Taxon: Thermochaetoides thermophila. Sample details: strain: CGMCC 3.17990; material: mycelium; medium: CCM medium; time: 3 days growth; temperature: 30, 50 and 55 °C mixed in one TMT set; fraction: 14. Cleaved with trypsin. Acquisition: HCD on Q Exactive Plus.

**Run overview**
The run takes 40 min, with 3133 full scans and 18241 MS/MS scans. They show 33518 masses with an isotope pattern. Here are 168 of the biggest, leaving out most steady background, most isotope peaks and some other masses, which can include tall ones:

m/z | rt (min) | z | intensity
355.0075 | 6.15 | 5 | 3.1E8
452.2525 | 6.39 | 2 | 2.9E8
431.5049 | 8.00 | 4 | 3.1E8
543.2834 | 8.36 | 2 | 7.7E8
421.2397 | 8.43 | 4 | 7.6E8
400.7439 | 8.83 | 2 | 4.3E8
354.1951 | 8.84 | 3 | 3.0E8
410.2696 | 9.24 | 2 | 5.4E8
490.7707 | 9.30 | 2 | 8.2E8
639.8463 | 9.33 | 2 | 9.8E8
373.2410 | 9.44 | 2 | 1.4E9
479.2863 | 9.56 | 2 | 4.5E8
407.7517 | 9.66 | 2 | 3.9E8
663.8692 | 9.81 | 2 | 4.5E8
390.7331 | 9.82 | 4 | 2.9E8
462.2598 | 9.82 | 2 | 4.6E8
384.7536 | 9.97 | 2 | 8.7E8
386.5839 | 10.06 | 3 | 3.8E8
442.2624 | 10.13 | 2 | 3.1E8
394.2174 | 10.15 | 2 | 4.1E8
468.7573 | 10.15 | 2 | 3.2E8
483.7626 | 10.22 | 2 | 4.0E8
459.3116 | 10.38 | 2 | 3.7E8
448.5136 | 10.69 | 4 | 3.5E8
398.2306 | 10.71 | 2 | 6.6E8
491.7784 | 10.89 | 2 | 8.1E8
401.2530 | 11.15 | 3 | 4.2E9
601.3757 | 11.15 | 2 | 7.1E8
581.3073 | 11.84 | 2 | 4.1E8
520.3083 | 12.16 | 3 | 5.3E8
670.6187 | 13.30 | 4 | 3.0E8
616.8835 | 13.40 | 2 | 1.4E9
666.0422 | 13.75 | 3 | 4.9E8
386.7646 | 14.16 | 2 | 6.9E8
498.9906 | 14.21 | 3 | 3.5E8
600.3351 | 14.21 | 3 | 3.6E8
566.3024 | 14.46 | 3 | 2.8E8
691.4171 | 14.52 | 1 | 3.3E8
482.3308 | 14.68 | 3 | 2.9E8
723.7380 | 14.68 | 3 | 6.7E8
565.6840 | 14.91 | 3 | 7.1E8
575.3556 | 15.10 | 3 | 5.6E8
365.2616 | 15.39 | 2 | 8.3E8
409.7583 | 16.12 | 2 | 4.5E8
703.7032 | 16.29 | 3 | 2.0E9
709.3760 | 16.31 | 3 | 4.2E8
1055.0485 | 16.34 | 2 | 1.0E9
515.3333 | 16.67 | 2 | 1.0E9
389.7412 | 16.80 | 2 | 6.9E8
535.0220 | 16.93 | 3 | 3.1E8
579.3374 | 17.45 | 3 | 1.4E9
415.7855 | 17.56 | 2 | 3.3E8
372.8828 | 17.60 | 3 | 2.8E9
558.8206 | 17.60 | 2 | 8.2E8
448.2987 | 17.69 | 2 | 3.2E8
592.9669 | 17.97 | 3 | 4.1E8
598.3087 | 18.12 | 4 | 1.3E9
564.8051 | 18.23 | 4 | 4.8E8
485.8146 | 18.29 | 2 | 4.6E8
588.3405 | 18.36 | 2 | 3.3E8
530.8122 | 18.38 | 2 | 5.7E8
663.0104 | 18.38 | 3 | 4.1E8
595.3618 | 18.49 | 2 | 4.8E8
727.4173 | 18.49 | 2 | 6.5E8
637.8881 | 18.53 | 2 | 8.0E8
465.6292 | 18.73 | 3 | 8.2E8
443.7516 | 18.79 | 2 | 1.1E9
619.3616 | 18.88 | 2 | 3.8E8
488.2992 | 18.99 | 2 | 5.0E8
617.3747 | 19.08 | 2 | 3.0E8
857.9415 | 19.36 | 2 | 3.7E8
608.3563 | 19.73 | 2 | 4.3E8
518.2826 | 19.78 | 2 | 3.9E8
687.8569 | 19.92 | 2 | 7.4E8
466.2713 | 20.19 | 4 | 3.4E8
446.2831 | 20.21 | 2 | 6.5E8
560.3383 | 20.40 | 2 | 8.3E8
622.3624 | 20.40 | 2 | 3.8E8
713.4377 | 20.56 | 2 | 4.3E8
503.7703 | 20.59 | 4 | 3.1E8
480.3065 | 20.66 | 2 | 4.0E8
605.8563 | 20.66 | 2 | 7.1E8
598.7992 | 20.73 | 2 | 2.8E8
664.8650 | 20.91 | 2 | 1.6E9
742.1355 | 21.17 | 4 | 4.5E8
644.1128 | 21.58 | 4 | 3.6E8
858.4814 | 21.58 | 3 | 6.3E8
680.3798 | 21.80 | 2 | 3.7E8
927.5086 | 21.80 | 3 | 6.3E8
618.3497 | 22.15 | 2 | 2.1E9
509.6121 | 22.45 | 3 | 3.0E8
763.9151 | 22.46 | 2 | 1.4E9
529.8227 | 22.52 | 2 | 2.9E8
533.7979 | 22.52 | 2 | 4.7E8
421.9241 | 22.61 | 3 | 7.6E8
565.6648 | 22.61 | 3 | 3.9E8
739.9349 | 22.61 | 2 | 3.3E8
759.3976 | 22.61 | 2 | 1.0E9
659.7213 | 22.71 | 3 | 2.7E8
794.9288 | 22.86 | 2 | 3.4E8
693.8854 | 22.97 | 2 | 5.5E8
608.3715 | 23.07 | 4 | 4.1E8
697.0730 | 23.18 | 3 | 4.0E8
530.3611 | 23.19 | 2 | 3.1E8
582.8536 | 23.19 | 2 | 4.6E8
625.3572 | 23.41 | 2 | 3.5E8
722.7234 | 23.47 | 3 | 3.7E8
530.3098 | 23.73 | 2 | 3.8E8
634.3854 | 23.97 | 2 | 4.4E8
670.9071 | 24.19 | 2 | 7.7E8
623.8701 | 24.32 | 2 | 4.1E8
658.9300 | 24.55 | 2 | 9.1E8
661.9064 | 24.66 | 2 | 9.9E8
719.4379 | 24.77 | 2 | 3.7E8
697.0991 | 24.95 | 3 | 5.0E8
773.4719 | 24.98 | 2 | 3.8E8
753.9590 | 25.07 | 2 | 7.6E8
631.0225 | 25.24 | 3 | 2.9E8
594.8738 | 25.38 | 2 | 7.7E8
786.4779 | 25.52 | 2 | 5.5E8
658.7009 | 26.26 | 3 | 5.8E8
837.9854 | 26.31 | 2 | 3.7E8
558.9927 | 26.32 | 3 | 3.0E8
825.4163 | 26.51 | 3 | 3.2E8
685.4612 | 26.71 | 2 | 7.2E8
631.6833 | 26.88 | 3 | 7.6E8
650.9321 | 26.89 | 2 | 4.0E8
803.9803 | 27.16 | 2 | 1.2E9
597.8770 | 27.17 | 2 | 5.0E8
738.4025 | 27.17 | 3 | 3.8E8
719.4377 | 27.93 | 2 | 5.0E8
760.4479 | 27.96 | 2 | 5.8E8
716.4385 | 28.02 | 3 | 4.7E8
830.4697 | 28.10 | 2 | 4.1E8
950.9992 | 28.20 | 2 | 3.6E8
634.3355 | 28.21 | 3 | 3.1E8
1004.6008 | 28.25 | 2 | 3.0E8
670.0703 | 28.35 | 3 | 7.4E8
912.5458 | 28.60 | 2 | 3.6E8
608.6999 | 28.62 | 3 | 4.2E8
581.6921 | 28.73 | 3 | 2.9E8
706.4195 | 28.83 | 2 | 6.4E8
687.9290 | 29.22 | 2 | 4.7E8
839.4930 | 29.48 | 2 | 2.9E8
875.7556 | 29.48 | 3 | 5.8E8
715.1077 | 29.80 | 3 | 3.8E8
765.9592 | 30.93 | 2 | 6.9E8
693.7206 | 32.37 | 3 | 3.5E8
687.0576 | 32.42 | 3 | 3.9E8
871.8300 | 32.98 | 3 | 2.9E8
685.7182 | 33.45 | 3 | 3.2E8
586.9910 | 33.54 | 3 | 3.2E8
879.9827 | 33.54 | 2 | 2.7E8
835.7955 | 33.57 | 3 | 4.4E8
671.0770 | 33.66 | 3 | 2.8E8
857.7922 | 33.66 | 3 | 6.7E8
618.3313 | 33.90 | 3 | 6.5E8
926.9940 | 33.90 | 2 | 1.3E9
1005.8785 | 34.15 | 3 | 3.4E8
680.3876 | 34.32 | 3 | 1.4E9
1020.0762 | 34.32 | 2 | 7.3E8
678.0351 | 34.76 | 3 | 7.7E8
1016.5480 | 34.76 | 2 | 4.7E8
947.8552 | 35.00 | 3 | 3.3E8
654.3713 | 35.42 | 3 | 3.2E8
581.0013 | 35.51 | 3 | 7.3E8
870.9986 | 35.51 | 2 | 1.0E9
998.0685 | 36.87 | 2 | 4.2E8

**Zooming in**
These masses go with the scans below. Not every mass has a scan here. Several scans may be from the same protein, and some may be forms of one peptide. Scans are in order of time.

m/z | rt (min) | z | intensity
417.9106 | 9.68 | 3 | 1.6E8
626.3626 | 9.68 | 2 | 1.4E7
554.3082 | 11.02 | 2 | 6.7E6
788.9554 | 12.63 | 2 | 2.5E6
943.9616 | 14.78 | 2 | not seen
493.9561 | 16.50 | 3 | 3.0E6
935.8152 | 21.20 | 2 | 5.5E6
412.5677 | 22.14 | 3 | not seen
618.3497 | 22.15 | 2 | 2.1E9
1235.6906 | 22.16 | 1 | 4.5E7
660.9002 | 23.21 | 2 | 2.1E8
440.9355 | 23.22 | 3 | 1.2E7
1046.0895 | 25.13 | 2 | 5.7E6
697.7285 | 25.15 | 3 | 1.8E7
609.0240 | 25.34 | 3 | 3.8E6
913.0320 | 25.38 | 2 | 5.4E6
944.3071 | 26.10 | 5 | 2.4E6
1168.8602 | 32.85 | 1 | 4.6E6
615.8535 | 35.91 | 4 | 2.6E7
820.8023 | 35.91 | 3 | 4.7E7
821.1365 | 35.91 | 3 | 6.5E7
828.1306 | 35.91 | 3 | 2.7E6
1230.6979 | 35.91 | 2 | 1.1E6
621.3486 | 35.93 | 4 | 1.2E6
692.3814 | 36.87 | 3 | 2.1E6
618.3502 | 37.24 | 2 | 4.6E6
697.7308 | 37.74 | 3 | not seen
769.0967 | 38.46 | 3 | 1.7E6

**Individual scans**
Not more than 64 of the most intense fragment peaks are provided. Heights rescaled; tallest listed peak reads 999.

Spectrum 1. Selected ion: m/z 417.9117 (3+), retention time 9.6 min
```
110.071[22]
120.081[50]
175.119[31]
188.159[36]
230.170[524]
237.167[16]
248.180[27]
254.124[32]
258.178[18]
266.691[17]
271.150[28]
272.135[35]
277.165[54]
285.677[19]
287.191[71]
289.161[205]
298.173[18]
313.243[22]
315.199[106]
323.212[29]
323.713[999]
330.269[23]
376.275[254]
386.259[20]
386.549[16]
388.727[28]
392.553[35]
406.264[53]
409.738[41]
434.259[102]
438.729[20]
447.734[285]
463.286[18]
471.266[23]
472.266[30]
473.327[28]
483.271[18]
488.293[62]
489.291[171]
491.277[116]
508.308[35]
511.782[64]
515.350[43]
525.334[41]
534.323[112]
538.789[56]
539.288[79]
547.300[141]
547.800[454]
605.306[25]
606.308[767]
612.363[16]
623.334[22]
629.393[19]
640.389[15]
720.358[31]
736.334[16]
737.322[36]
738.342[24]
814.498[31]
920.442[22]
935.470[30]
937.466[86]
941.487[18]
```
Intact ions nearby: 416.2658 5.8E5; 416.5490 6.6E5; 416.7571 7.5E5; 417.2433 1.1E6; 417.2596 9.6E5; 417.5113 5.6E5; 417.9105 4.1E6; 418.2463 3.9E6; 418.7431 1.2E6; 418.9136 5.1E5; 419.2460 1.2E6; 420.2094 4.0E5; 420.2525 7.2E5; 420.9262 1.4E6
Annotated peaks: {"y1": 376.275, "y2 2+": 266.691, "y3 2+": 323.713, "y5 2+": 409.738, "y6 2+": 483.271, "b1": 287.191, "b2": 434.259, "b3": 491.277, "b4": 606.308, "b6 2+": 438.729, "y2-NH3": 515.350, "y2-NH3 2+": 258.178, "y3-NH3": 629.393, "y3-NH3 2+": 315.199, "a2": 406.264, "a3": 463.286, "internal NR": 271.150, "imm. F": 120.081, "cleaved tag": 230.170}
Possible peptides:
#1 [TMT6plex]-GFGDNRK[TMT6plex]: 99%
Source protein: Mitochondrial heat shock protein 60-like protein (CTHT_0006080, G0RYB3, Chaetomium thermophilum)

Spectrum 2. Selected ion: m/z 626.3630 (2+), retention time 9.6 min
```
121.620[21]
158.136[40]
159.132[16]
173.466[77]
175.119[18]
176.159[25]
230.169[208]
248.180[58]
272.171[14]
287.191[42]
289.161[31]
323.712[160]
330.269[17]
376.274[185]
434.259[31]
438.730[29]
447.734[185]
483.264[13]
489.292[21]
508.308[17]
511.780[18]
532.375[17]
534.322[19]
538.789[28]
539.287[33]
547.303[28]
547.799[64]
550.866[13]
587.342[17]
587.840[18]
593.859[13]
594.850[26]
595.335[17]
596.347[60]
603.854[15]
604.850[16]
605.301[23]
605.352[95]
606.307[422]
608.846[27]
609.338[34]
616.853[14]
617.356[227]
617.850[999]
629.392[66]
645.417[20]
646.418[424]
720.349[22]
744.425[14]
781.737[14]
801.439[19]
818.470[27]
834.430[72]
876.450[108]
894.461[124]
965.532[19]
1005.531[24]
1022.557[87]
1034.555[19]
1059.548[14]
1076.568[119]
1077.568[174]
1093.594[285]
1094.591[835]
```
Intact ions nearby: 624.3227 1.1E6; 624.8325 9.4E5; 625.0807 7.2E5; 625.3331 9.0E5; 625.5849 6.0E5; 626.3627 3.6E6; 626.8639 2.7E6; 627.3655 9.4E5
The same neutral mass as scan 1, in a different charge state and at about the same time. The peaks in common include scan 1's b1, b2, b4, b6 2+ and y1.
Annotated peaks: {"y1": 376.274, "y2": 532.375, "y3": 646.418, "y5": 818.470, "y6": 965.532, "b1": 287.191, "b2": 434.259, "b4": 606.307, "b5": 720.349, "b6": 876.450, "b6 2+": 438.730, "y3-NH3": 629.392, "y4-NH3": 744.425, "y5-NH3": 801.439, "precursor-H2O 2+": 617.356, "precursor-NH3 2+": 617.850, "cleaved tag": 230.169}
Possible peptides:
#1 [TMT6plex]-GFGDNRK[TMT6plex]: 95%
Source protein: Mitochondrial heat shock protein 60-like protein (CTHT_0006080, G0RYB3, Chaetomium thermophilum)

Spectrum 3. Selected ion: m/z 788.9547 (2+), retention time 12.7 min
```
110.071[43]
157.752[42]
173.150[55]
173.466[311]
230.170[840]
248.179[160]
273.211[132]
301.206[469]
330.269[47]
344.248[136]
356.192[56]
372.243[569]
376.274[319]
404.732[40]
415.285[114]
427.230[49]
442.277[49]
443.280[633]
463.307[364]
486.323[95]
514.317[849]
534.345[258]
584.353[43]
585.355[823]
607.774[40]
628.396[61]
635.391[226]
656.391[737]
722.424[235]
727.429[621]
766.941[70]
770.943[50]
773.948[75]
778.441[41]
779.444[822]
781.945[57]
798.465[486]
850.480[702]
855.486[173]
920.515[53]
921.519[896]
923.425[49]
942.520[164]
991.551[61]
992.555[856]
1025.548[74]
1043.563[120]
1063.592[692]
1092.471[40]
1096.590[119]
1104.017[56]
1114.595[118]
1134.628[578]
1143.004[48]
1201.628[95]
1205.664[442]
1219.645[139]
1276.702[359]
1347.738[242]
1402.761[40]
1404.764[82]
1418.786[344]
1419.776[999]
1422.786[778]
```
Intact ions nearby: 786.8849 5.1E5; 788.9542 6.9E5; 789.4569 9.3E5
Annotated peaks: {"y1": 376.274, "y2": 463.307, "y3": 534.345, "y4": 635.391, "y5": 722.424, "y6": 779.444, "y7": 850.480, "y8": 921.519, "y9": 992.555, "y10": 1063.592, "y11": 1134.628, "y12": 1205.664, "y13": 1276.702, "b1": 301.206, "b2": 372.243, "b3": 443.280, "b4": 514.317, "b5": 585.355, "b6": 656.391, "b7": 727.429, "b8": 798.465, "b9": 855.486, "b10": 942.520, "b11": 1043.563, "b12": 1114.595, "b13": 1201.628, "b11-H2O": 1025.548, "b12-H2O": 1096.590, "a1": 273.211, "a2": 344.248, "a3": 415.285, "a4": 486.323, "a6": 628.396, "cleaved tag": 230.170}
Possible peptides:
#1 [TMT6plex]-AAAAAAAAGSTASK[TMT6plex]: 99%
Source protein: Dolichol phosphate-mannose biosynthesis regulatory protein (CTHT_0025220, G0S5X0, Chaetomium thermophilum)

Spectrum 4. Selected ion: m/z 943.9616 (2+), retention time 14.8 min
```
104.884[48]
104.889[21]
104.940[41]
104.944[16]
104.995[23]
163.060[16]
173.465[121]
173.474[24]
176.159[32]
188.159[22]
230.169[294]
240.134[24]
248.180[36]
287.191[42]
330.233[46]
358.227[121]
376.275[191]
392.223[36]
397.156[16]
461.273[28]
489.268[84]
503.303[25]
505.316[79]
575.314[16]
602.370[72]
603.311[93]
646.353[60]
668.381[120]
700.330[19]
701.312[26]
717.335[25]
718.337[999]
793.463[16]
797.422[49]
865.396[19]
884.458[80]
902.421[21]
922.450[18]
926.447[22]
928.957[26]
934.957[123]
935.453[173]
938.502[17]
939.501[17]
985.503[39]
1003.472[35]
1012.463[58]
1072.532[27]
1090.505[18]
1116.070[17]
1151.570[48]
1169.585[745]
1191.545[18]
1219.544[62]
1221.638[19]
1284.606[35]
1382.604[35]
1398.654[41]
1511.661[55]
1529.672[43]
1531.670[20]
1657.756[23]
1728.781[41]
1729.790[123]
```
Annotated peaks: {"y1": 376.275, "y2": 505.316, "y3": 668.381, "y4": 797.422, "y5": 884.458, "y6": 985.503, "y7": 1072.532, "y8": 1169.585, "y9": 1284.606, "y10": 1398.654, "b1": 287.191, "b2": 358.227, "b3": 489.268, "b4": 603.311, "b5": 718.337, "b7": 902.421, "b8": 1003.472, "b9": 1090.505, "b10": 1219.544, "b11": 1382.604, "b12": 1511.661, "y8-H2O": 1151.570, "b5-H2O": 700.330, "b5-NH3": 701.312, "a2": 330.233, "a3": 461.273, "a4": 575.314, "a10": 1191.545, "precursor-H2O 2+": 934.957, "precursor-NH3 2+": 935.453, "cleaved tag": 230.169}
Possible peptides:
#1 [TMT6plex]-GAMNDPSTSEYEK[TMT6plex]: 99%
Source protein: Mitochondrial heat shock protein 60-like protein (CTHT_0006080, G0RYB3, Chaetomium thermophilum)

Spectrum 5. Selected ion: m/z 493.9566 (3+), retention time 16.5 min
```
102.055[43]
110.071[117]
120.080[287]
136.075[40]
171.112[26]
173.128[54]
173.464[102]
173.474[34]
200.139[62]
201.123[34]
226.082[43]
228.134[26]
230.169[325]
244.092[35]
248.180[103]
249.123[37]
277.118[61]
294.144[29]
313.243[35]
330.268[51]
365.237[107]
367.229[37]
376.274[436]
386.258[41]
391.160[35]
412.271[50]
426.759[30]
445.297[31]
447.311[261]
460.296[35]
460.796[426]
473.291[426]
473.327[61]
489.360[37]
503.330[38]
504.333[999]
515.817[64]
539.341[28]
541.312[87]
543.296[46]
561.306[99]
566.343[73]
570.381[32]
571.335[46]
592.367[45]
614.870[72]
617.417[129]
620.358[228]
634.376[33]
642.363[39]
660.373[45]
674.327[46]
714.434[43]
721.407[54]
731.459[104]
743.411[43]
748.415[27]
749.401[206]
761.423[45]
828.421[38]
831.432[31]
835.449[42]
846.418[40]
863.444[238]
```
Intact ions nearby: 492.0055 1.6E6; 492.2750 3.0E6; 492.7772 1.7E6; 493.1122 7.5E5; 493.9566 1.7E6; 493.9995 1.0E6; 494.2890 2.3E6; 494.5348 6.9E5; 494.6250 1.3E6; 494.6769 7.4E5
Annotated peaks: {"y1": 376.274, "y2": 447.311, "y3": 504.333, "y4": 617.417, "y5": 731.459, "b2": 473.291, "b3": 620.358, "b4": 749.401, "b5": 863.444, "y5-NH3": 714.434, "b5-NH3": 846.418, "a2": 445.297, "a3": 592.367, "a4": 721.407, "a5": 835.449, "internal LG": 171.112, "internal NL-CO": 200.139, "internal EN-H2O": 226.082, "internal NL": 228.134, "internal EN": 244.092, "internal FE-CO": 249.123, "internal FE": 277.118, "internal FEN": 391.160, "internal K[TMT6plex]FE": 634.376, "internal K[TMT6plex]FEN": 748.415, "imm. E": 102.055, "imm. F": 120.080, "cleaved tag": 230.169}
Possible peptides:
#1 DK[TMT6plex]FENLGAK[TMT6plex]: 99%
Source protein: Mitochondrial heat shock protein 60-like protein (CTHT_0006080, G0RYB3, Chaetomium thermophilum)

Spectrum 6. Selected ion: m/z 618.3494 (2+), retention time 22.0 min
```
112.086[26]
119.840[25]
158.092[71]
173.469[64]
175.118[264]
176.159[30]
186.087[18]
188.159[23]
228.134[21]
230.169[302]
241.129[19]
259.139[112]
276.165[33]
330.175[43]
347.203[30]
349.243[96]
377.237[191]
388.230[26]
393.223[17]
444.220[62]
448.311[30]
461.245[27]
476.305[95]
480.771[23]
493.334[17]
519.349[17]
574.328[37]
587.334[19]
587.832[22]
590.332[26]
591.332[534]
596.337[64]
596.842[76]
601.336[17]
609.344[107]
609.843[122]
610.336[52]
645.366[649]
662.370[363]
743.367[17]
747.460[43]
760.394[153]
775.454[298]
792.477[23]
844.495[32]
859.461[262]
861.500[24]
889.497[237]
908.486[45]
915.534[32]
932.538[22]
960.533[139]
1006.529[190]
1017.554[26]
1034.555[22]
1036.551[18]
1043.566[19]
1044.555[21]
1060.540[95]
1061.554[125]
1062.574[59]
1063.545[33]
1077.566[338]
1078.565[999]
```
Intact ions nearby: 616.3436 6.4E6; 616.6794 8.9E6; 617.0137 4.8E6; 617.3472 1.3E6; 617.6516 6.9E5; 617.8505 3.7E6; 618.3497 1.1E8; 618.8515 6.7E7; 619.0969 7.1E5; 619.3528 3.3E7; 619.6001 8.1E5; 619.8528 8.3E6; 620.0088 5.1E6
Annotated peaks: {"y1": 175.118, "y2": 276.165, "y3": 347.203, "y4": 461.245, "y5": 574.328, "y6": 645.366, "y7": 760.394, "y8": 859.461, "b1": 377.237, "b2": 476.305, "b3": 591.332, "b4": 662.370, "b5": 775.454, "b6": 889.497, "b7": 960.533, "y1-NH3": 158.092, "y2-NH3": 259.139, "y3-NH3": 330.175, "y4-NH3": 444.220, "y7-NH3": 743.367, "b8-H2O": 1043.566, "b8-NH3": 1044.555, "a1": 349.243, "a2": 448.311, "a5": 747.460, "a6": 861.500, "a7": 932.538, "precursor-H2O 2+": 609.344, "internal NA": 186.087, "internal LN": 228.134, "imm. R-NH3": 112.086, "cleaved tag": 230.169, "precursor-H2O 2+ 13C": 609.843}
Possible peptides:
#1 [TMT6plex]-FVDALNATR: 99%
Source protein: Mitochondrial heat shock protein 60-like protein (CTHT_0006080, G0RYB3, Chaetomium thermophilum)
Looks chimeric with: [TMT6plex]-VALTTEAFR [z=2] - y3 393.223, b6 844.495, y8 908.486, b7 915.534

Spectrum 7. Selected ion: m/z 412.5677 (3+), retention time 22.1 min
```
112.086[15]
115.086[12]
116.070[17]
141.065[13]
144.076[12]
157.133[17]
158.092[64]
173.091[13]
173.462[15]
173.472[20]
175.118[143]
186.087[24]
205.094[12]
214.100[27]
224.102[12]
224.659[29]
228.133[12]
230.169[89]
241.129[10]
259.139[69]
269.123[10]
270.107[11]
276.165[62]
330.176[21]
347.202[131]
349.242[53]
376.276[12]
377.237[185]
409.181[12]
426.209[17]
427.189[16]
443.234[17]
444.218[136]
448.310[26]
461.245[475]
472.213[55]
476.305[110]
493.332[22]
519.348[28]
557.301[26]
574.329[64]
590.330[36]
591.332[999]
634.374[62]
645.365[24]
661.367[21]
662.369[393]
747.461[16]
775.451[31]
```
Same neutral mass as scan 6, in a different charge state and at about the same time. Shared peaks include scan 6's b4, b5, y1, y2, y3, y4, y5 and y6.
Annotated peaks: {"y1": 175.118, "y2": 276.165, "y3": 347.202, "y4": 461.245, "y5": 574.329, "y6": 645.365, "b1": 377.237, "b2": 476.305, "b3": 591.332, "b4": 662.369, "b5": 775.451, "y1-NH3": 158.092, "y2-NH3": 259.139, "y3-NH3": 330.176, "y4-H2O": 443.234, "y4-NH3": 444.218, "y5-NH3": 557.301, "a1": 349.242, "a2": 448.310, "a4": 634.374, "a5": 747.461, "internal AT": 173.091, "internal NA": 186.087, "internal LN": 228.133, "imm. R-NH3": 112.086, "cleaved tag": 230.169}
Possible peptides:
#1 [TMT6plex]-FVDALNATR: 99%
Source protein: Mitochondrial heat shock protein 60-like protein (CTHT_0006080, G0RYB3, Chaetomium thermophilum)

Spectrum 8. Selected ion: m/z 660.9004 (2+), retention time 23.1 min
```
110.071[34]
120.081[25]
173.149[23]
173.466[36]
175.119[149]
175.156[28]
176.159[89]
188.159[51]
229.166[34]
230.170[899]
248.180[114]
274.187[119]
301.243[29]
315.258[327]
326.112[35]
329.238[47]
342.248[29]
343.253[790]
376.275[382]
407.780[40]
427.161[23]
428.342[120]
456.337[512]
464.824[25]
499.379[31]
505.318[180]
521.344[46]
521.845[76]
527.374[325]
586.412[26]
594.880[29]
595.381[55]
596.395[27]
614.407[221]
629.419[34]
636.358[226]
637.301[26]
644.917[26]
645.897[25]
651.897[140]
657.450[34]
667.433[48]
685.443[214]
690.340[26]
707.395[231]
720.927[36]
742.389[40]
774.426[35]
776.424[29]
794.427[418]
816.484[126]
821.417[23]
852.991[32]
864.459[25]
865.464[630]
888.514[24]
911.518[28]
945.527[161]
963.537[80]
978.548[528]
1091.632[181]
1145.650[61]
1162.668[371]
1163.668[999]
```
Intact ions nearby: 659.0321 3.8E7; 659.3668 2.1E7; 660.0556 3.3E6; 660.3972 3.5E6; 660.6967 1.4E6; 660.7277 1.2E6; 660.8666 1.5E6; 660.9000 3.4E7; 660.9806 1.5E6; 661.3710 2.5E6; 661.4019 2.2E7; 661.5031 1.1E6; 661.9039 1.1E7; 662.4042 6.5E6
Annotated peaks: {"y1": 376.275, "y2": 505.318, "y3": 636.358, "y4": 707.395, "y5": 794.427, "y6": 865.464, "y7": 978.548, "b1": 343.253, "b2": 456.337, "b3": 527.374, "b4": 614.407, "b5": 685.443, "b6": 816.484, "b7": 945.527, "b4-H2O": 596.395, "b5-H2O": 667.433, "a1": 315.258, "a2": 428.342, "a3": 499.379, "a4": 586.412, "a5": 657.450, "precursor-H2O 2+": 651.897, "cleaved tag": 230.170}
Possible peptides:
#1 [TMT6plex]-LIASAMEK[TMT6plex]: 99%
Source protein: Mitochondrial heat shock protein 60-like protein (CTHT_0006080, G0RYB3, Chaetomium thermophilum)

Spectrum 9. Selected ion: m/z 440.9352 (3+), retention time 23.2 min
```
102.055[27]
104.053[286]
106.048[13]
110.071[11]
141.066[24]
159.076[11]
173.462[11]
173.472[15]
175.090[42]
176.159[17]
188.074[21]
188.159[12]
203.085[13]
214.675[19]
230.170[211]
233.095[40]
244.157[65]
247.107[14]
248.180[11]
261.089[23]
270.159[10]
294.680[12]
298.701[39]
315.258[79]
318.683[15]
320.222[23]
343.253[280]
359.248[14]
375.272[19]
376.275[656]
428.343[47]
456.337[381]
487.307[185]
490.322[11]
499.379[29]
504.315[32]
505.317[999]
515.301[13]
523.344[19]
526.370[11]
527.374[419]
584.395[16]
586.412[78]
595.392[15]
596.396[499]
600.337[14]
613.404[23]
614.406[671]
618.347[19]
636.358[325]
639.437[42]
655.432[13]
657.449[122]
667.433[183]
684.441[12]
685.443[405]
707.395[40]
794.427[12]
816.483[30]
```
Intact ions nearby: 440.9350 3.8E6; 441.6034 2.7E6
Same neutral mass as scan 8, in a different charge state and at about the same time. Shared peaks include scan 8's b4, b5, b6, y1, y2, y3, y4 and y5.
Annotated peaks: {"y1": 376.275, "y2": 505.317, "y3": 636.358, "y3 2+": 318.683, "y4": 707.395, "y5": 794.427, "b1": 343.253, "b2": 456.337, "b3": 527.374, "b4": 614.406, "b5": 685.443, "b6": 816.483, "y1-NH3": 359.248, "y2-H2O": 487.307, "y2-H2O 2+": 244.157, "y3-H2O": 618.347, "b4-H2O": 596.396, "b5-H2O": 667.433, "a1": 315.258, "a2": 428.343, "a3": 499.379, "a4": 586.412, "a5": 657.449, "internal AS-H2O": 141.066, "internal AS": 159.076, "internal AM-CO": 175.090, "internal AM": 203.085, "internal ME-CO": 233.095, "internal ME": 261.089, "imm. E": 102.055, "imm. M": 104.053, "cleaved tag": 230.170}
Possible peptides:
#1 [TMT6plex]-LIASAMEK[TMT6plex]: 99%
Source protein: Mitochondrial heat shock protein 60-like protein (CTHT_0006080, G0RYB3, Chaetomium thermophilum)

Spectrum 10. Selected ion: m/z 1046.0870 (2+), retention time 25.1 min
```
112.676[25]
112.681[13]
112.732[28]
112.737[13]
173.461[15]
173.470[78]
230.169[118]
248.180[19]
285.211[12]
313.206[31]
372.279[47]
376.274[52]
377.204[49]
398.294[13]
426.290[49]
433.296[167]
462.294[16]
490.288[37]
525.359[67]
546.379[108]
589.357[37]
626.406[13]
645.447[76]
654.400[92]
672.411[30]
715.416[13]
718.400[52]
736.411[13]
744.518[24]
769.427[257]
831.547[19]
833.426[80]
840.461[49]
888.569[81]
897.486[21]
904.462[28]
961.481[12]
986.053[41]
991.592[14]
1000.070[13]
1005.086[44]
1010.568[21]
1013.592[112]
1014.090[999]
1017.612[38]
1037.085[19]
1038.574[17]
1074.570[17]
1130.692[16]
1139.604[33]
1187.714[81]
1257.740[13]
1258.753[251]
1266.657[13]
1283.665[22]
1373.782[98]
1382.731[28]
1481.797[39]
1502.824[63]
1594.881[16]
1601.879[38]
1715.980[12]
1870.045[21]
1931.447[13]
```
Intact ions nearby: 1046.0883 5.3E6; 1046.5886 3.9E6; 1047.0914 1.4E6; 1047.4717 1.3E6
Annotated peaks: {"y1": 376.274, "y2": 433.296, "y3": 546.379, "y4": 645.447, "y5": 744.518, "y6": 831.547, "y7": 888.569, "y8": 1017.612, "y9": 1130.692, "y10": 1187.714, "y11": 1258.753, "y12": 1373.782, "y13": 1502.824, "y14": 1601.879, "b1": 377.204, "b2": 490.288, "b3": 589.357, "b4": 718.400, "b5": 833.426, "b6": 904.462, "b7": 961.481, "b8": 1074.570, "b2-CH4SO": 426.290, "b3-CH4SO": 525.359, "b4-CH4SO": 654.400, "b5-CH4SO": 769.427, "b6-CH4SO": 840.461, "b7-CH4SO": 897.486, "b8-CH4SO": 1010.568, "b9-CH4SO": 1139.604, "b11-CH4SO": 1283.665, "b12-CH4SO": 1382.731, "b13-CH4SO": 1481.797, "b14-CH4SO": 1594.881, "a2": 462.294, "precursor-CH4SO 2+": 1014.090, "precursor-H2O 2+": 1037.085, "cleaved tag": 230.169}
Possible peptides:
#1 [TMT6plex]-M[Oxidation]IVEN[Deamidated]AGLEGSVVIGK[TMT6plex]: 99%
Source protein: Mitochondrial heat shock protein 60-like protein (CTHT_0006080, G0RYB3, Chaetomium thermophilum)

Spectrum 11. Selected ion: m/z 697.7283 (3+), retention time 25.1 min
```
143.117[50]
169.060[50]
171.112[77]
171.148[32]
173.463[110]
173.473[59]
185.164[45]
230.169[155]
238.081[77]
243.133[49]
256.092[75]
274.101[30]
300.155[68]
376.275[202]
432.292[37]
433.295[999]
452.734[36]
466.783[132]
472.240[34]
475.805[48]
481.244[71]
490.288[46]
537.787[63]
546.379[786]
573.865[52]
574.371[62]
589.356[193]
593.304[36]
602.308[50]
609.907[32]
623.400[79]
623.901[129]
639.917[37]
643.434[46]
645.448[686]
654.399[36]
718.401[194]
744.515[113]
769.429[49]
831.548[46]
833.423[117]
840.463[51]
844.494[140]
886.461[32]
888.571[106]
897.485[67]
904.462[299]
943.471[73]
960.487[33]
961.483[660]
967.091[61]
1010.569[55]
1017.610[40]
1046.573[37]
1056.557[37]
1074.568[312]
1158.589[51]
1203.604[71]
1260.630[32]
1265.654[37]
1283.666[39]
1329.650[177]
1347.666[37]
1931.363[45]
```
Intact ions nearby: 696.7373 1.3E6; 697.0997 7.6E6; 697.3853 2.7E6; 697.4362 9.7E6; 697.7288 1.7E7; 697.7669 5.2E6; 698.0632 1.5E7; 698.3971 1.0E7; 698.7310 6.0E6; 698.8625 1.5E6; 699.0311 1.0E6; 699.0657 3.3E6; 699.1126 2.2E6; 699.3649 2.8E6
Same neutral mass as scan 10, at another charge and at about the same time. Shared peaks include that scan's y1, y2, y3, y4, y5, y6, y7 and y8.
Annotated peaks: {"y1": 376.275, "y2": 433.295, "y3": 546.379, "y4": 645.448, "y5": 744.515, "y6": 831.548, "y7": 888.571, "y8": 1017.610, "b2": 490.288, "b3": 589.356, "b4": 718.401, "b5": 833.423, "b6": 904.462, "b7": 961.483, "b8": 1074.568, "b9": 1203.604, "b10": 1260.630, "b11": 1347.666, "b4-CH4SO": 654.399, "b5-CH4SO": 769.429, "b6-CH4SO": 840.463, "b7-CH4SO": 897.485, "b7-H2O": 943.471, "b8-CH4SO": 1010.569, "b8-H2O": 1056.557, "b11-CH4SO": 1283.666, "b11-H2O": 1329.650, "a8": 1046.573, "internal GL-CO": 143.117, "internal GL": 171.112, "internal LE": 243.133, "internal EGS-H2O": 256.092, "internal EGS": 274.101, "internal GLE": 300.155, "cleaved tag": 230.169}
Possible peptides:
#1 [TMT6plex]-M[Oxidation]IVEN[Deamidated]AGLEGSVVIGK[TMT6plex]: 99%
Source protein: Mitochondrial heat shock protein 60-like protein (CTHT_0006080, G0RYB3, Chaetomium thermophilum)

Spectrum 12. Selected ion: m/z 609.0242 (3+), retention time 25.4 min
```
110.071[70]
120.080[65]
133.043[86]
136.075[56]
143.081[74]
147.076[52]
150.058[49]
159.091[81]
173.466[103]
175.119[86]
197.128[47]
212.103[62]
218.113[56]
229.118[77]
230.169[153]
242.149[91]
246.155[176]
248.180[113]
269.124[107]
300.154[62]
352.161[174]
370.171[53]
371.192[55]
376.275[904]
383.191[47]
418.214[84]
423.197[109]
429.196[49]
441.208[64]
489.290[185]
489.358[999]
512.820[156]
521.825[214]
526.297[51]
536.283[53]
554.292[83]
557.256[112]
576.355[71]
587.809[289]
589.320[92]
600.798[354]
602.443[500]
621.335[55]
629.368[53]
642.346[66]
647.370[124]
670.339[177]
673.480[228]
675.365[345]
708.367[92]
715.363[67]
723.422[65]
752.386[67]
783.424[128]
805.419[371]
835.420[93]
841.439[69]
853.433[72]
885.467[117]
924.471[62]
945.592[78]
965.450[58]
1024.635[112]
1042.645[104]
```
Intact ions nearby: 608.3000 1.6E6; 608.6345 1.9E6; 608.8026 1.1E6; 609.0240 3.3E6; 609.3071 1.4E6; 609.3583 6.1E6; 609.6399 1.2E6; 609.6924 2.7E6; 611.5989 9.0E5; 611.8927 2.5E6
Annotated peaks: {"y1": 376.275, "y2": 489.358, "y3": 602.443, "y4": 673.480, "y8": 945.592, "y9": 1042.645, "y9 2+": 521.825, "b2": 143.081, "b3": 242.149, "b4": 371.192, "b6": 557.256, "b7": 670.339, "b8": 783.424, "y9-H2O": 1024.635, "y9-H2O 2+": 512.820, "a7": 642.346, "internal PGG": 212.103, "internal VE": 229.118, "internal PGGG": 269.124, "internal AVE": 300.154, "internal PGGGT": 370.171, "internal AVEE": 429.196, "internal PGGGTA": 441.208, "cleaved tag": 230.169}
Possible peptides:
#1 AAVEEGILPGGGTALIK[TMT6plex]: 99%
Source protein: Mitochondrial heat shock protein 60-like protein (CTHT_0006080, G0RYB3, Chaetomium thermophilum)

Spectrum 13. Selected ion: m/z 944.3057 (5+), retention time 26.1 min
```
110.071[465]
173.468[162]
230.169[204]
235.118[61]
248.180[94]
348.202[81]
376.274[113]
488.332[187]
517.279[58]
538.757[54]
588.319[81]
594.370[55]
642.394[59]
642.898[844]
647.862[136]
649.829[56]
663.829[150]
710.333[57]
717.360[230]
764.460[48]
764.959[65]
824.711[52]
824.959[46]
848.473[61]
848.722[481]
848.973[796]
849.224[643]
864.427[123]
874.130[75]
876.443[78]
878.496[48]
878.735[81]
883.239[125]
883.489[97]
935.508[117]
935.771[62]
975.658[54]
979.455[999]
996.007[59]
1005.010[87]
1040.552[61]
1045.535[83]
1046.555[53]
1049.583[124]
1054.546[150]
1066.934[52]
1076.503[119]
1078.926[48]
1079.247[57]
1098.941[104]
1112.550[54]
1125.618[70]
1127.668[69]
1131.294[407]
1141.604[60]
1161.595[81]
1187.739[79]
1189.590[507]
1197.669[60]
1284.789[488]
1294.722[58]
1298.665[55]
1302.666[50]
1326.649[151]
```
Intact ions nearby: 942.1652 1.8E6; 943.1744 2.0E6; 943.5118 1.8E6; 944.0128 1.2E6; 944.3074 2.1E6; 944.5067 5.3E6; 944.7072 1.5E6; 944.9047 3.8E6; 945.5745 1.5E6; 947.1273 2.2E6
Annotated peaks: {"y1": 376.274, "y4": 975.658, "y4 2+": 488.332, "y6": 1187.739, "y6 2+": 594.370, "y7": 1284.789, "y7 2+": 642.898, "y10 2+": 764.460, "y15 2+": 1049.583, "y24 3+": 1098.941, "y25 3+": 1131.294, "b3": 517.279, "b4": 588.319, "b5": 717.360, "b6": 864.427, "b7": 979.455, "b8": 1076.503, "b9": 1189.590, "b10": 1326.649, "b10 2+": 663.829, "b20 3+": 874.130, "a9": 1161.595, "internal HP": 235.118, "internal PIH": 348.202, "imm. H": 110.071, "cleaved tag": 230.169, "y10 2+ 13C": 764.959}
Possible peptides:
#1 [TMT6plex]-DATAEFDPIHPPGTLEDNLK[TMT6plex]PEAC[Carbamidomethyl]LGSVPPDELK[TMT6plex]K[TMT6plex]: 90%
Source protein: L-lactate dehydrogenase (cytochrome) (CTHT_0003700, G0RZP5, Chaetomium thermophilum)

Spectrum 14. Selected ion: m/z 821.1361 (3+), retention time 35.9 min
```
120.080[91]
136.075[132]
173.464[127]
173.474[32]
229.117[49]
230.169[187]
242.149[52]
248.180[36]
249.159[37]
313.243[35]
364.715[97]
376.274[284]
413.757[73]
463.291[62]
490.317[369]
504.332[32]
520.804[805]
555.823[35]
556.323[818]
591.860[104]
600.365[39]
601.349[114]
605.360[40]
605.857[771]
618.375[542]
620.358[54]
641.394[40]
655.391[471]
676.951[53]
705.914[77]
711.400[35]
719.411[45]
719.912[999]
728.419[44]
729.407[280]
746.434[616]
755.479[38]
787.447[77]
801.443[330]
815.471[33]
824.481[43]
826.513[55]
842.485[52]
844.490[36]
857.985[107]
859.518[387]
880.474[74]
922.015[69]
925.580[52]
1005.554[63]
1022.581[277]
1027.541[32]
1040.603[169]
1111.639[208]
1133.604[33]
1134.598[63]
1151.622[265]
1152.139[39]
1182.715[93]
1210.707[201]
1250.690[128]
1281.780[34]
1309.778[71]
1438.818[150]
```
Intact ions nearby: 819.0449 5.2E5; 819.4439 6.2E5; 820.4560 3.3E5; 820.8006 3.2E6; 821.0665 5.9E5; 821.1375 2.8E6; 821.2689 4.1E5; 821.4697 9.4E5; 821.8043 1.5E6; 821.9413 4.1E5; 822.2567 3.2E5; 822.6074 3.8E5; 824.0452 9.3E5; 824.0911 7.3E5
Annotated peaks: {"y1": 376.274, "y2": 490.317, "y3": 618.375, "y4": 746.434, "y5": 859.518, "y6": 1022.581, "y7": 1151.622, "y8": 1250.690, "b6": 826.513, "b6 2+": 413.757, "b7": 925.580, "b7 2+": 463.291, "b8": 1040.603, "b8 2+": 520.804, "b9": 1111.639, "b9 2+": 556.323, "b10": 1210.707, "b10 2+": 605.857, "b11": 1309.778, "b11 2+": 655.391, "b12": 1438.818, "b12 2+": 719.912, "b13 2+": 801.443, "b14 2+": 857.985, "b15 2+": 922.015, "y3-H2O": 600.365, "y3-NH3": 601.349, "y4-H2O": 728.419, "y4-NH3": 729.407, "y5-NH3": 842.485, "y6-NH3": 1005.554, "y7-H2O": 1133.604, "y7-NH3": 1134.598, "y14-NH3 2+": 880.474, "b12-NH3 2+": 711.400, "a10": 1182.715, "a11": 1281.780, "internal VE": 229.117, "internal IQ": 242.149, "imm. Y": 136.075, "cleaved tag": 230.169}
Possible peptides:
#1 [TMT6plex]-RGIQAAVDAVVEYLQQNK[TMT6plex] as its M+1 isotope: 99%
Source protein: Mitochondrial heat shock protein 60-like protein (CTHT_0006080, G0RYB3, Chaetomium thermophilum)

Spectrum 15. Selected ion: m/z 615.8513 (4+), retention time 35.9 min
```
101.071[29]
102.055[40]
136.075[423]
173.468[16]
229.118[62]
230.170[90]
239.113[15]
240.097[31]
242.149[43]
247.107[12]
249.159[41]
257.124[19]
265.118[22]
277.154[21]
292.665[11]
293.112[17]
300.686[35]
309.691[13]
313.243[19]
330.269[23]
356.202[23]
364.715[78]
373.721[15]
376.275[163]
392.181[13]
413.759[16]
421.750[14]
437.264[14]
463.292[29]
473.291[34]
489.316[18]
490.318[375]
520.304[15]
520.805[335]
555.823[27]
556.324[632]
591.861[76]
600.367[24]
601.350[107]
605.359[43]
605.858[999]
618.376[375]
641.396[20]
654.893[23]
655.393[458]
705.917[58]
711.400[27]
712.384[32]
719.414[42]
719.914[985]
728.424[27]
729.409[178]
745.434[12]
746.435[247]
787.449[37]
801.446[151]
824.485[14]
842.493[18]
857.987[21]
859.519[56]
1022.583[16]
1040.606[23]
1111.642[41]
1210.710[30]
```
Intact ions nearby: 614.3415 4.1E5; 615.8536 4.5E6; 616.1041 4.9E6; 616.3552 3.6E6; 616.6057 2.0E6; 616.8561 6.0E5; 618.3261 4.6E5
Annotated peaks: {"y1": 376.275, "y2": 490.318, "y3": 618.376, "y3 2+": 309.691, "y4": 746.435, "y4 2+": 373.721, "y5": 859.519, "y6": 1022.583, "b6 2+": 413.759, "b7 2+": 463.292, "b8": 1040.606, "b8 2+": 520.805, "b9": 1111.642, "b9 2+": 556.324, "b10": 1210.710, "b10 2+": 605.858, "b11 2+": 655.393, "b12 2+": 719.914, "b13 2+": 801.446, "b14 2+": 857.987, "y2-NH3": 473.291, "y3-H2O": 600.367, "y3-NH3": 601.350, "y4-H2O": 728.424, "y4-NH3": 729.409, "y5-NH3": 842.493, "y5-NH3 2+": 421.750, "b12-NH3 2+": 711.400, "internal VE": 229.118, "internal IQ": 242.149, "internal YL-CO": 249.159, "internal QQ": 257.124, "internal EY-CO": 265.118, "internal YL": 277.154, "internal EY": 293.112, "internal VEY": 392.181, "imm. Q": 101.071, "imm. E": 102.055, "imm. Y": 136.075, "cleaved tag": 230.170}
Possible peptides:
#1 [TMT6plex]-RGIQAAVDAVVEYLQQNK[TMT6plex]: 99%
Source protein: Mitochondrial heat shock protein 60-like protein (CTHT_0006080, G0RYB3, Chaetomium thermophilum)

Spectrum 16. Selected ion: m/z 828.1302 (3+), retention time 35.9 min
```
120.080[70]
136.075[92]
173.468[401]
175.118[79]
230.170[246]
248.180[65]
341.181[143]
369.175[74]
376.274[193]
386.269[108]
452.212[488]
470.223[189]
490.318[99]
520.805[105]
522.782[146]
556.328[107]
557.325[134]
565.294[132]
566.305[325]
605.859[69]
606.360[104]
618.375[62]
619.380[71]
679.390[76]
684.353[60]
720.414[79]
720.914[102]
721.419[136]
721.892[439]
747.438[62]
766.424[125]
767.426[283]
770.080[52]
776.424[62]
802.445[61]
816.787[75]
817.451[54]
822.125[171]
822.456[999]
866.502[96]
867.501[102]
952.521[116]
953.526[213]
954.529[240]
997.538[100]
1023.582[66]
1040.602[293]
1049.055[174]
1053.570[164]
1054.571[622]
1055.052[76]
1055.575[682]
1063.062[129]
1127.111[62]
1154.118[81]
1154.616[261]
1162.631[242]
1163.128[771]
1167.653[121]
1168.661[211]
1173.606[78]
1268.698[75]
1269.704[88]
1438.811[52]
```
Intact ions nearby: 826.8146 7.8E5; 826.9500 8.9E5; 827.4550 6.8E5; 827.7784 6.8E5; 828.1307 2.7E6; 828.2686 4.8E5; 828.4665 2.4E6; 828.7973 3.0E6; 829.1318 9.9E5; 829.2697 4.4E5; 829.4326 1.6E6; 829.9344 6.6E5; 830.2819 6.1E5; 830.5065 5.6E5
Annotated peaks: no assignments
Possible peptides: not identified

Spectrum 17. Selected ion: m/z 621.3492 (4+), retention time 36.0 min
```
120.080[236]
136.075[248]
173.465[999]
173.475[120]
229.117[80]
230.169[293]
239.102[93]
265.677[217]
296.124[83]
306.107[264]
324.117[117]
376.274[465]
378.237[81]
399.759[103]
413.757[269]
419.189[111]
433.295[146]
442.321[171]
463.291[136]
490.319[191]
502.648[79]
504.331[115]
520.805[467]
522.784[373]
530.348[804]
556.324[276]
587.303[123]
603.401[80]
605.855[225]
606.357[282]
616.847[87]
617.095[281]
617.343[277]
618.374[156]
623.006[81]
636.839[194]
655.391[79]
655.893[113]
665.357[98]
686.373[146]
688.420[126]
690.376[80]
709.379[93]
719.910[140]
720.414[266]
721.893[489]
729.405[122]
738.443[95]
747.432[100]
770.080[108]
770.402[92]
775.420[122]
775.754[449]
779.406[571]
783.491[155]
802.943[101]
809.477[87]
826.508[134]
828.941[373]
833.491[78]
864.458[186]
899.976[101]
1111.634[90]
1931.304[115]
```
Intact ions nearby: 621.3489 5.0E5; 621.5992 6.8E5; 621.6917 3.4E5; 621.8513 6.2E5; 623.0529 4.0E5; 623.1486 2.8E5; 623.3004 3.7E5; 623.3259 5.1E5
Annotated peaks: no assignments
Possible peptides: unidentified

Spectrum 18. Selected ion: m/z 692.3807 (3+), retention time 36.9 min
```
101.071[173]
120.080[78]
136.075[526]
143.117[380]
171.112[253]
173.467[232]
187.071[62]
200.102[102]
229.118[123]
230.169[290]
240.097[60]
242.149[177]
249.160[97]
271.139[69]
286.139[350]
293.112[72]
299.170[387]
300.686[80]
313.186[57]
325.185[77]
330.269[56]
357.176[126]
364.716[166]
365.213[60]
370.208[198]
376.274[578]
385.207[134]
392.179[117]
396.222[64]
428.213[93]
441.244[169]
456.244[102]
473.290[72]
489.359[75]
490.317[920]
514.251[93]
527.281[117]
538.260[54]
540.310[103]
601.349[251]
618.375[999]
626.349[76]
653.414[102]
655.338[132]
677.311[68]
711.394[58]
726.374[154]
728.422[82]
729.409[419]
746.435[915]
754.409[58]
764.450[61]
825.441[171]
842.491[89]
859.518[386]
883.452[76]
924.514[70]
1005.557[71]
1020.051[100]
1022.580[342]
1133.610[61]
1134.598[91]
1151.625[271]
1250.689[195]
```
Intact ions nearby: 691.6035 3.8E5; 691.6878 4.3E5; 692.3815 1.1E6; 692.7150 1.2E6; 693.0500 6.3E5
Relative to scan 15, the neutral mass is about 385.26 Da lighter. The peaks in common include that scan's y1, y2, y3, y4, y5 and y6. Moved by the same mass: scan 15's b8 to 655.338 (b7 here), b9 to 726.374 (b8 here), b10 to 825.441 (b9 here).
Annotated peaks: {"y1": 376.274, "y2": 490.317, "y3": 618.375, "y4": 746.435, "y5": 859.518, "y6": 1022.580, "y7": 1151.625, "y8": 1250.689, "b2": 171.112, "b3": 299.170, "b4": 370.208, "b5": 441.244, "b6": 540.310, "b7": 655.338, "b8": 726.374, "b9": 825.441, "b10": 924.514, "y2-NH3": 473.290, "y3-NH3": 601.349, "y4-H2O": 728.422, "y4-NH3": 729.409, "y5-NH3": 842.491, "y6-NH3": 1005.557, "y7-H2O": 1133.610, "y7-NH3": 1134.598, "a2": 143.117, "internal DA": 187.071, "internal QA": 200.102, "internal VE": 229.118, "internal IQ": 242.149, "internal QAA": 271.139, "internal AVD": 286.139, "internal EY": 293.112, "internal IQA": 313.186, "internal AAVD": 357.176, "internal VDAV": 385.207, "internal VEY": 392.179, "imm. Q": 101.071, "imm. Y": 136.075, "cleaved tag": 230.169}
Possible peptides:
#1 GIQAAVDAVVEYLQQNK[TMT6plex]: 99%
Source protein: Mitochondrial heat shock protein 60-like protein (CTHT_0006080, G0RYB3, Chaetomium thermophilum)

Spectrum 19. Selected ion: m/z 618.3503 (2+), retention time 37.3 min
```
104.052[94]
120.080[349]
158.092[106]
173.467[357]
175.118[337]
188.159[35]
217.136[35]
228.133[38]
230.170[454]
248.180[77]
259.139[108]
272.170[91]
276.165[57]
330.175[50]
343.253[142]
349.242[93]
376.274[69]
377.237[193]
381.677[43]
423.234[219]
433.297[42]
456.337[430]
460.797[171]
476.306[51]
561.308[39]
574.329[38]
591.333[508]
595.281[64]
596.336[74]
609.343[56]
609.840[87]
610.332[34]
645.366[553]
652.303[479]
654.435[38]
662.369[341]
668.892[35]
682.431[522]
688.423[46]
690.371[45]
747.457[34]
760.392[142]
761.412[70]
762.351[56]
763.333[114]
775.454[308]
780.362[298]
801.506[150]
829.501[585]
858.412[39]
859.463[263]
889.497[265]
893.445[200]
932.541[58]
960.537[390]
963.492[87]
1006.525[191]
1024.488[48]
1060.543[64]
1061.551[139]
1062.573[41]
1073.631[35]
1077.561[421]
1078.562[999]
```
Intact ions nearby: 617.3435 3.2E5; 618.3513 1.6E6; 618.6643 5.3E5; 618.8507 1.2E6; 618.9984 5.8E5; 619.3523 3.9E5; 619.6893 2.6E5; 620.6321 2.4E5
Same precursor as scan 6, but 15 min later. Recurring here: scan 6's b6, b7, y1, y2, y5, y6, y7 and y8.
Annotated peaks: {"y1": 175.118, "y2": 276.165, "y5": 574.329, "y6": 645.366, "y7": 760.392, "y8": 859.463, "b1": 377.237, "b2": 476.306, "b3": 591.333, "b4": 662.369, "b5": 775.454, "b6": 889.497, "b7": 960.537, "y1-NH3": 158.092, "y2-NH3": 259.139, "y3-NH3": 330.175, "a1": 349.242, "a5": 747.457, "a7": 932.541, "precursor-H2O 2+": 609.343, "precursor-NH3 2+": 609.840, "imm. F": 120.080, "cleaved tag": 230.170}
Possible peptides:
#1 [TMT6plex]-FVDALNATR: 99%
Source protein: Mitochondrial heat shock protein 60-like protein (CTHT_0006080, G0RYB3, Chaetomium thermophilum)

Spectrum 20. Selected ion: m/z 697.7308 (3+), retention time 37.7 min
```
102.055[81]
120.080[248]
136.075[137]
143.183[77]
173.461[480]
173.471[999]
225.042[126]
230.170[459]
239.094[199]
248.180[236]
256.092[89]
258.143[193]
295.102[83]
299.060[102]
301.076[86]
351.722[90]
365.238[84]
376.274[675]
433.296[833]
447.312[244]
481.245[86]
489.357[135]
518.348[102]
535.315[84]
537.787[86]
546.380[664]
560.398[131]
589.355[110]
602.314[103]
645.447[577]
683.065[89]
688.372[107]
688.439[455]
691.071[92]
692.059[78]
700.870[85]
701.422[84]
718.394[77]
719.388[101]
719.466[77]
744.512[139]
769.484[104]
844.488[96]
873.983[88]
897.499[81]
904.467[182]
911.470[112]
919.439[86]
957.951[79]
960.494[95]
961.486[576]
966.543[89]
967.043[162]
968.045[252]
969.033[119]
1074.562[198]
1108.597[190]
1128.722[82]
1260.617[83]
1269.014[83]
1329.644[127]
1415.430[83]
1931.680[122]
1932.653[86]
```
The same precursor as scan 11, but 13 min later. Recurring here: scan 11's b7, b8, b10, y1, y2, y3, y4 and y5.
Annotated peaks: {"y1": 376.274, "y2": 433.296, "y3": 546.380, "y4": 645.447, "y5": 744.512, "b3": 589.355, "b4": 718.394, "b6": 904.467, "b7": 961.486, "b8": 1074.562, "b10": 1260.617, "b11-H2O": 1329.644, "precursor-NH3 3+": 692.059, "imm. E": 102.055, "cleaved tag": 230.170}
Possible peptides:
#1 [TMT6plex]-M[Oxidation]IVEN[Deamidated]AGLEGSVVIGK[TMT6plex]: 95%
Source protein: Mitochondrial heat shock protein 60-like protein (CTHT_0006080, G0RYB3, Chaetomium thermophilum)

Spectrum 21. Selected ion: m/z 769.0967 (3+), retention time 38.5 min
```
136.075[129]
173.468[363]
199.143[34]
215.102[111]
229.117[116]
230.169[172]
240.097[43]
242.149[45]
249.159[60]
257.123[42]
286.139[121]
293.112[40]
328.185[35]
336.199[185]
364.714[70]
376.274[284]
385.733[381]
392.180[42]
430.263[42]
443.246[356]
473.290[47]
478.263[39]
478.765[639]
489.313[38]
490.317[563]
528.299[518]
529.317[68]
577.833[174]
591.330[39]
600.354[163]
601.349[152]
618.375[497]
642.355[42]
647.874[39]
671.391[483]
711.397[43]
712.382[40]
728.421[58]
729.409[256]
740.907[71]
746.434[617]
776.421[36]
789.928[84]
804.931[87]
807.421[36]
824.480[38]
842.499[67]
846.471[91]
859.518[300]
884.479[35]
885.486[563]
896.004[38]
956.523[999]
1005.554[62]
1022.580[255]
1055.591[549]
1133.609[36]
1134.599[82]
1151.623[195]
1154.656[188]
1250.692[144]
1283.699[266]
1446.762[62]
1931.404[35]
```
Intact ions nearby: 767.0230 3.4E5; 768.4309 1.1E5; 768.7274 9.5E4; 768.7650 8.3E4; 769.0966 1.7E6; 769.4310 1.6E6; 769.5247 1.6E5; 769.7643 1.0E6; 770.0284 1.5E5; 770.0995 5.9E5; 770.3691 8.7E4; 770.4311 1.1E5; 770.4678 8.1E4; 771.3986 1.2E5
Against scan 18, the neutral mass is about 230.15 Da heavier. Shared peaks include that scan's y1, y2, y3, y4, y5, y6, y7 and y8. Shifted by that mass: that scan's b3 to 529.317, b4 to 600.354, b5 to 671.391, b7 to 885.486, b8 to 956.523.
Annotated peaks: {"y1": 376.274, "y2": 490.317, "y3": 618.375, "y4": 746.434, "y5": 859.518, "y5 2+": 430.263, "y6": 1022.580, "y7": 1151.623, "y8": 1250.692, "b3": 529.317, "b4": 600.354, "b5": 671.391, "b7": 885.486, "b8": 956.523, "b9": 1055.591, "b10": 1154.656, "b11": 1283.699, "b12": 1446.762, "y2-NH3": 473.290, "y3-NH3": 601.349, "y4-H2O": 728.421, "y4-NH3": 729.409, "y5-NH3": 842.499, "y6-NH3": 1005.554, "y7-H2O": 1133.609, "y7-NH3": 1134.599, "internal VV": 199.143, "internal VD": 215.102, "internal VE": 229.117, "internal LQ": 242.149, "internal QQ": 257.123, "internal AVD": 286.139, "internal EY": 293.112, "internal VVE": 328.185, "internal VEY": 392.180, "imm. Y": 136.075, "cleaved tag": 230.169}
Possible peptides:
#1 [TMT6plex]-GIQ[Deamidated]AAVDAVVEYLQQNK[TMT6plex]: 95%
Source protein: Mitochondrial heat shock protein 60-like protein (CTHT_0006080, G0RYB3, Chaetomium thermophilum)

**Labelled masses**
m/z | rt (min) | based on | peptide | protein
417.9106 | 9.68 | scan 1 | [TMT6plex]-GFGDNRK[TMT6plex] | Mitochondrial heat shock protein 60-like protein (G0RYB3)
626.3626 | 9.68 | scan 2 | [TMT6plex]-GFGDNRK[TMT6plex] | Mitochondrial heat shock protein 60-like protein (G0RYB3)
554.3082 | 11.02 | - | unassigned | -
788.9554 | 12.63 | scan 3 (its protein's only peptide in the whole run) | [TMT6plex]-AAAAAAAAGSTASK[TMT6plex] | Dolichol phosphate-mannose biosynthesis regulatory protein (G0S5X0) (rests on one peptide)
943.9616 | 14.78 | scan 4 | [TMT6plex]-GAMNDPSTSEYEK[TMT6plex] | Mitochondrial heat shock protein 60-like protein (G0RYB3)
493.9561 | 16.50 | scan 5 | DK[TMT6plex]FENLGAK[TMT6plex] | Mitochondrial heat shock protein 60-like protein (G0RYB3)
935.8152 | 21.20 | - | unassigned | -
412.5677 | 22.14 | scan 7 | [TMT6plex]-FVDALNATR | Mitochondrial heat shock protein 60-like protein (G0RYB3)
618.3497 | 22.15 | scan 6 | [TMT6plex]-FVDALNATR | Mitochondrial heat shock protein 60-like protein (G0RYB3)
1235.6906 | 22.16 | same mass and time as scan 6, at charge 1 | [TMT6plex]-FVDALNATR | Mitochondrial heat shock protein 60-like protein (G0RYB3)
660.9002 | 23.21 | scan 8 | [TMT6plex]-LIASAMEK[TMT6plex] | Mitochondrial heat shock protein 60-like protein (G0RYB3)
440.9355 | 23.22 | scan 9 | [TMT6plex]-LIASAMEK[TMT6plex] | Mitochondrial heat shock protein 60-like protein (G0RYB3)
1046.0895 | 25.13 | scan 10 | [TMT6plex]-M[Oxidation]IVEN[Deamidated]AGLEGSVVIGK[TMT6plex] | Mitochondrial heat shock protein 60-like protein (G0RYB3)
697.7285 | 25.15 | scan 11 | [TMT6plex]-M[Oxidation]IVEN[Deamidated]AGLEGSVVIGK[TMT6plex] | Mitochondrial heat shock protein 60-like protein (G0RYB3)
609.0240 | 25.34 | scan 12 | AAVEEGILPGGGTALIK[TMT6plex] | Mitochondrial heat shock protein 60-like protein (G0RYB3)
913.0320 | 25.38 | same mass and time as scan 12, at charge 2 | AAVEEGILPGGGTALIK[TMT6plex] | Mitochondrial heat shock protein 60-like protein (G0RYB3)
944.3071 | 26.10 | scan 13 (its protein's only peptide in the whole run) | [TMT6plex]-DATAEFDPIHPPGTLEDNLK[TMT6plex]PEAC[Carbamidomethyl]LGSVPPDELK[TMT6plex]K[TMT6plex] | L-lactate dehydrogenase (cytochrome) (G0RZP5) (rests on one peptide)
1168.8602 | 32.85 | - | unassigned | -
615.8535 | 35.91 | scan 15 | [TMT6plex]-RGIQAAVDAVVEYLQQNK[TMT6plex] | Mitochondrial heat shock protein 60-like protein (G0RYB3)
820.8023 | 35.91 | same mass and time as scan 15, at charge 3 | [TMT6plex]-RGIQAAVDAVVEYLQQNK[TMT6plex] | Mitochondrial heat shock protein 60-like protein (G0RYB3)
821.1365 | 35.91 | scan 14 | [TMT6plex]-RGIQAAVDAVVEYLQQNK[TMT6plex] as its M+1 isotope | Mitochondrial heat shock protein 60-like protein (G0RYB3)
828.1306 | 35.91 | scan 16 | unassigned | -
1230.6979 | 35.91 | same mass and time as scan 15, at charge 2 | [TMT6plex]-RGIQAAVDAVVEYLQQNK[TMT6plex] | Mitochondrial heat shock protein 60-like protein (G0RYB3)
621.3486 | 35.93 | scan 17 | unassigned | -
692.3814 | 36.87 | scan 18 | GIQAAVDAVVEYLQQNK[TMT6plex] | Mitochondrial heat shock protein 60-like protein (G0RYB3)
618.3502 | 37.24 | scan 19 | [TMT6plex]-FVDALNATR | Mitochondrial heat shock protein 60-like protein (G0RYB3)
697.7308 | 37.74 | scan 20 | [TMT6plex]-M[Oxidation]IVEN[Deamidated]AGLEGSVVIGK[TMT6plex] | Mitochondrial heat shock protein 60-like protein (G0RYB3)
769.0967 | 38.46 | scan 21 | [TMT6plex]-GIQ[Deamidated]AAVDAVVEYLQQNK[TMT6plex] | Mitochondrial heat shock protein 60-like protein (G0RYB3)

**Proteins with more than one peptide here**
- Scans 1, 2, 4, 5, 6, 7, 8, 9, 10, 11, 12, 14, 15, 18, 19, 20 and 21: 9 peptides of Mitochondrial heat shock protein 60-like protein (CTHT_0006080, G0RYB3, Chaetomium thermophilum). These scans cover residues 90-98, 144-161, 187-194, 306-312, 377-389, 423-448 and 481-496 of its 575 residues.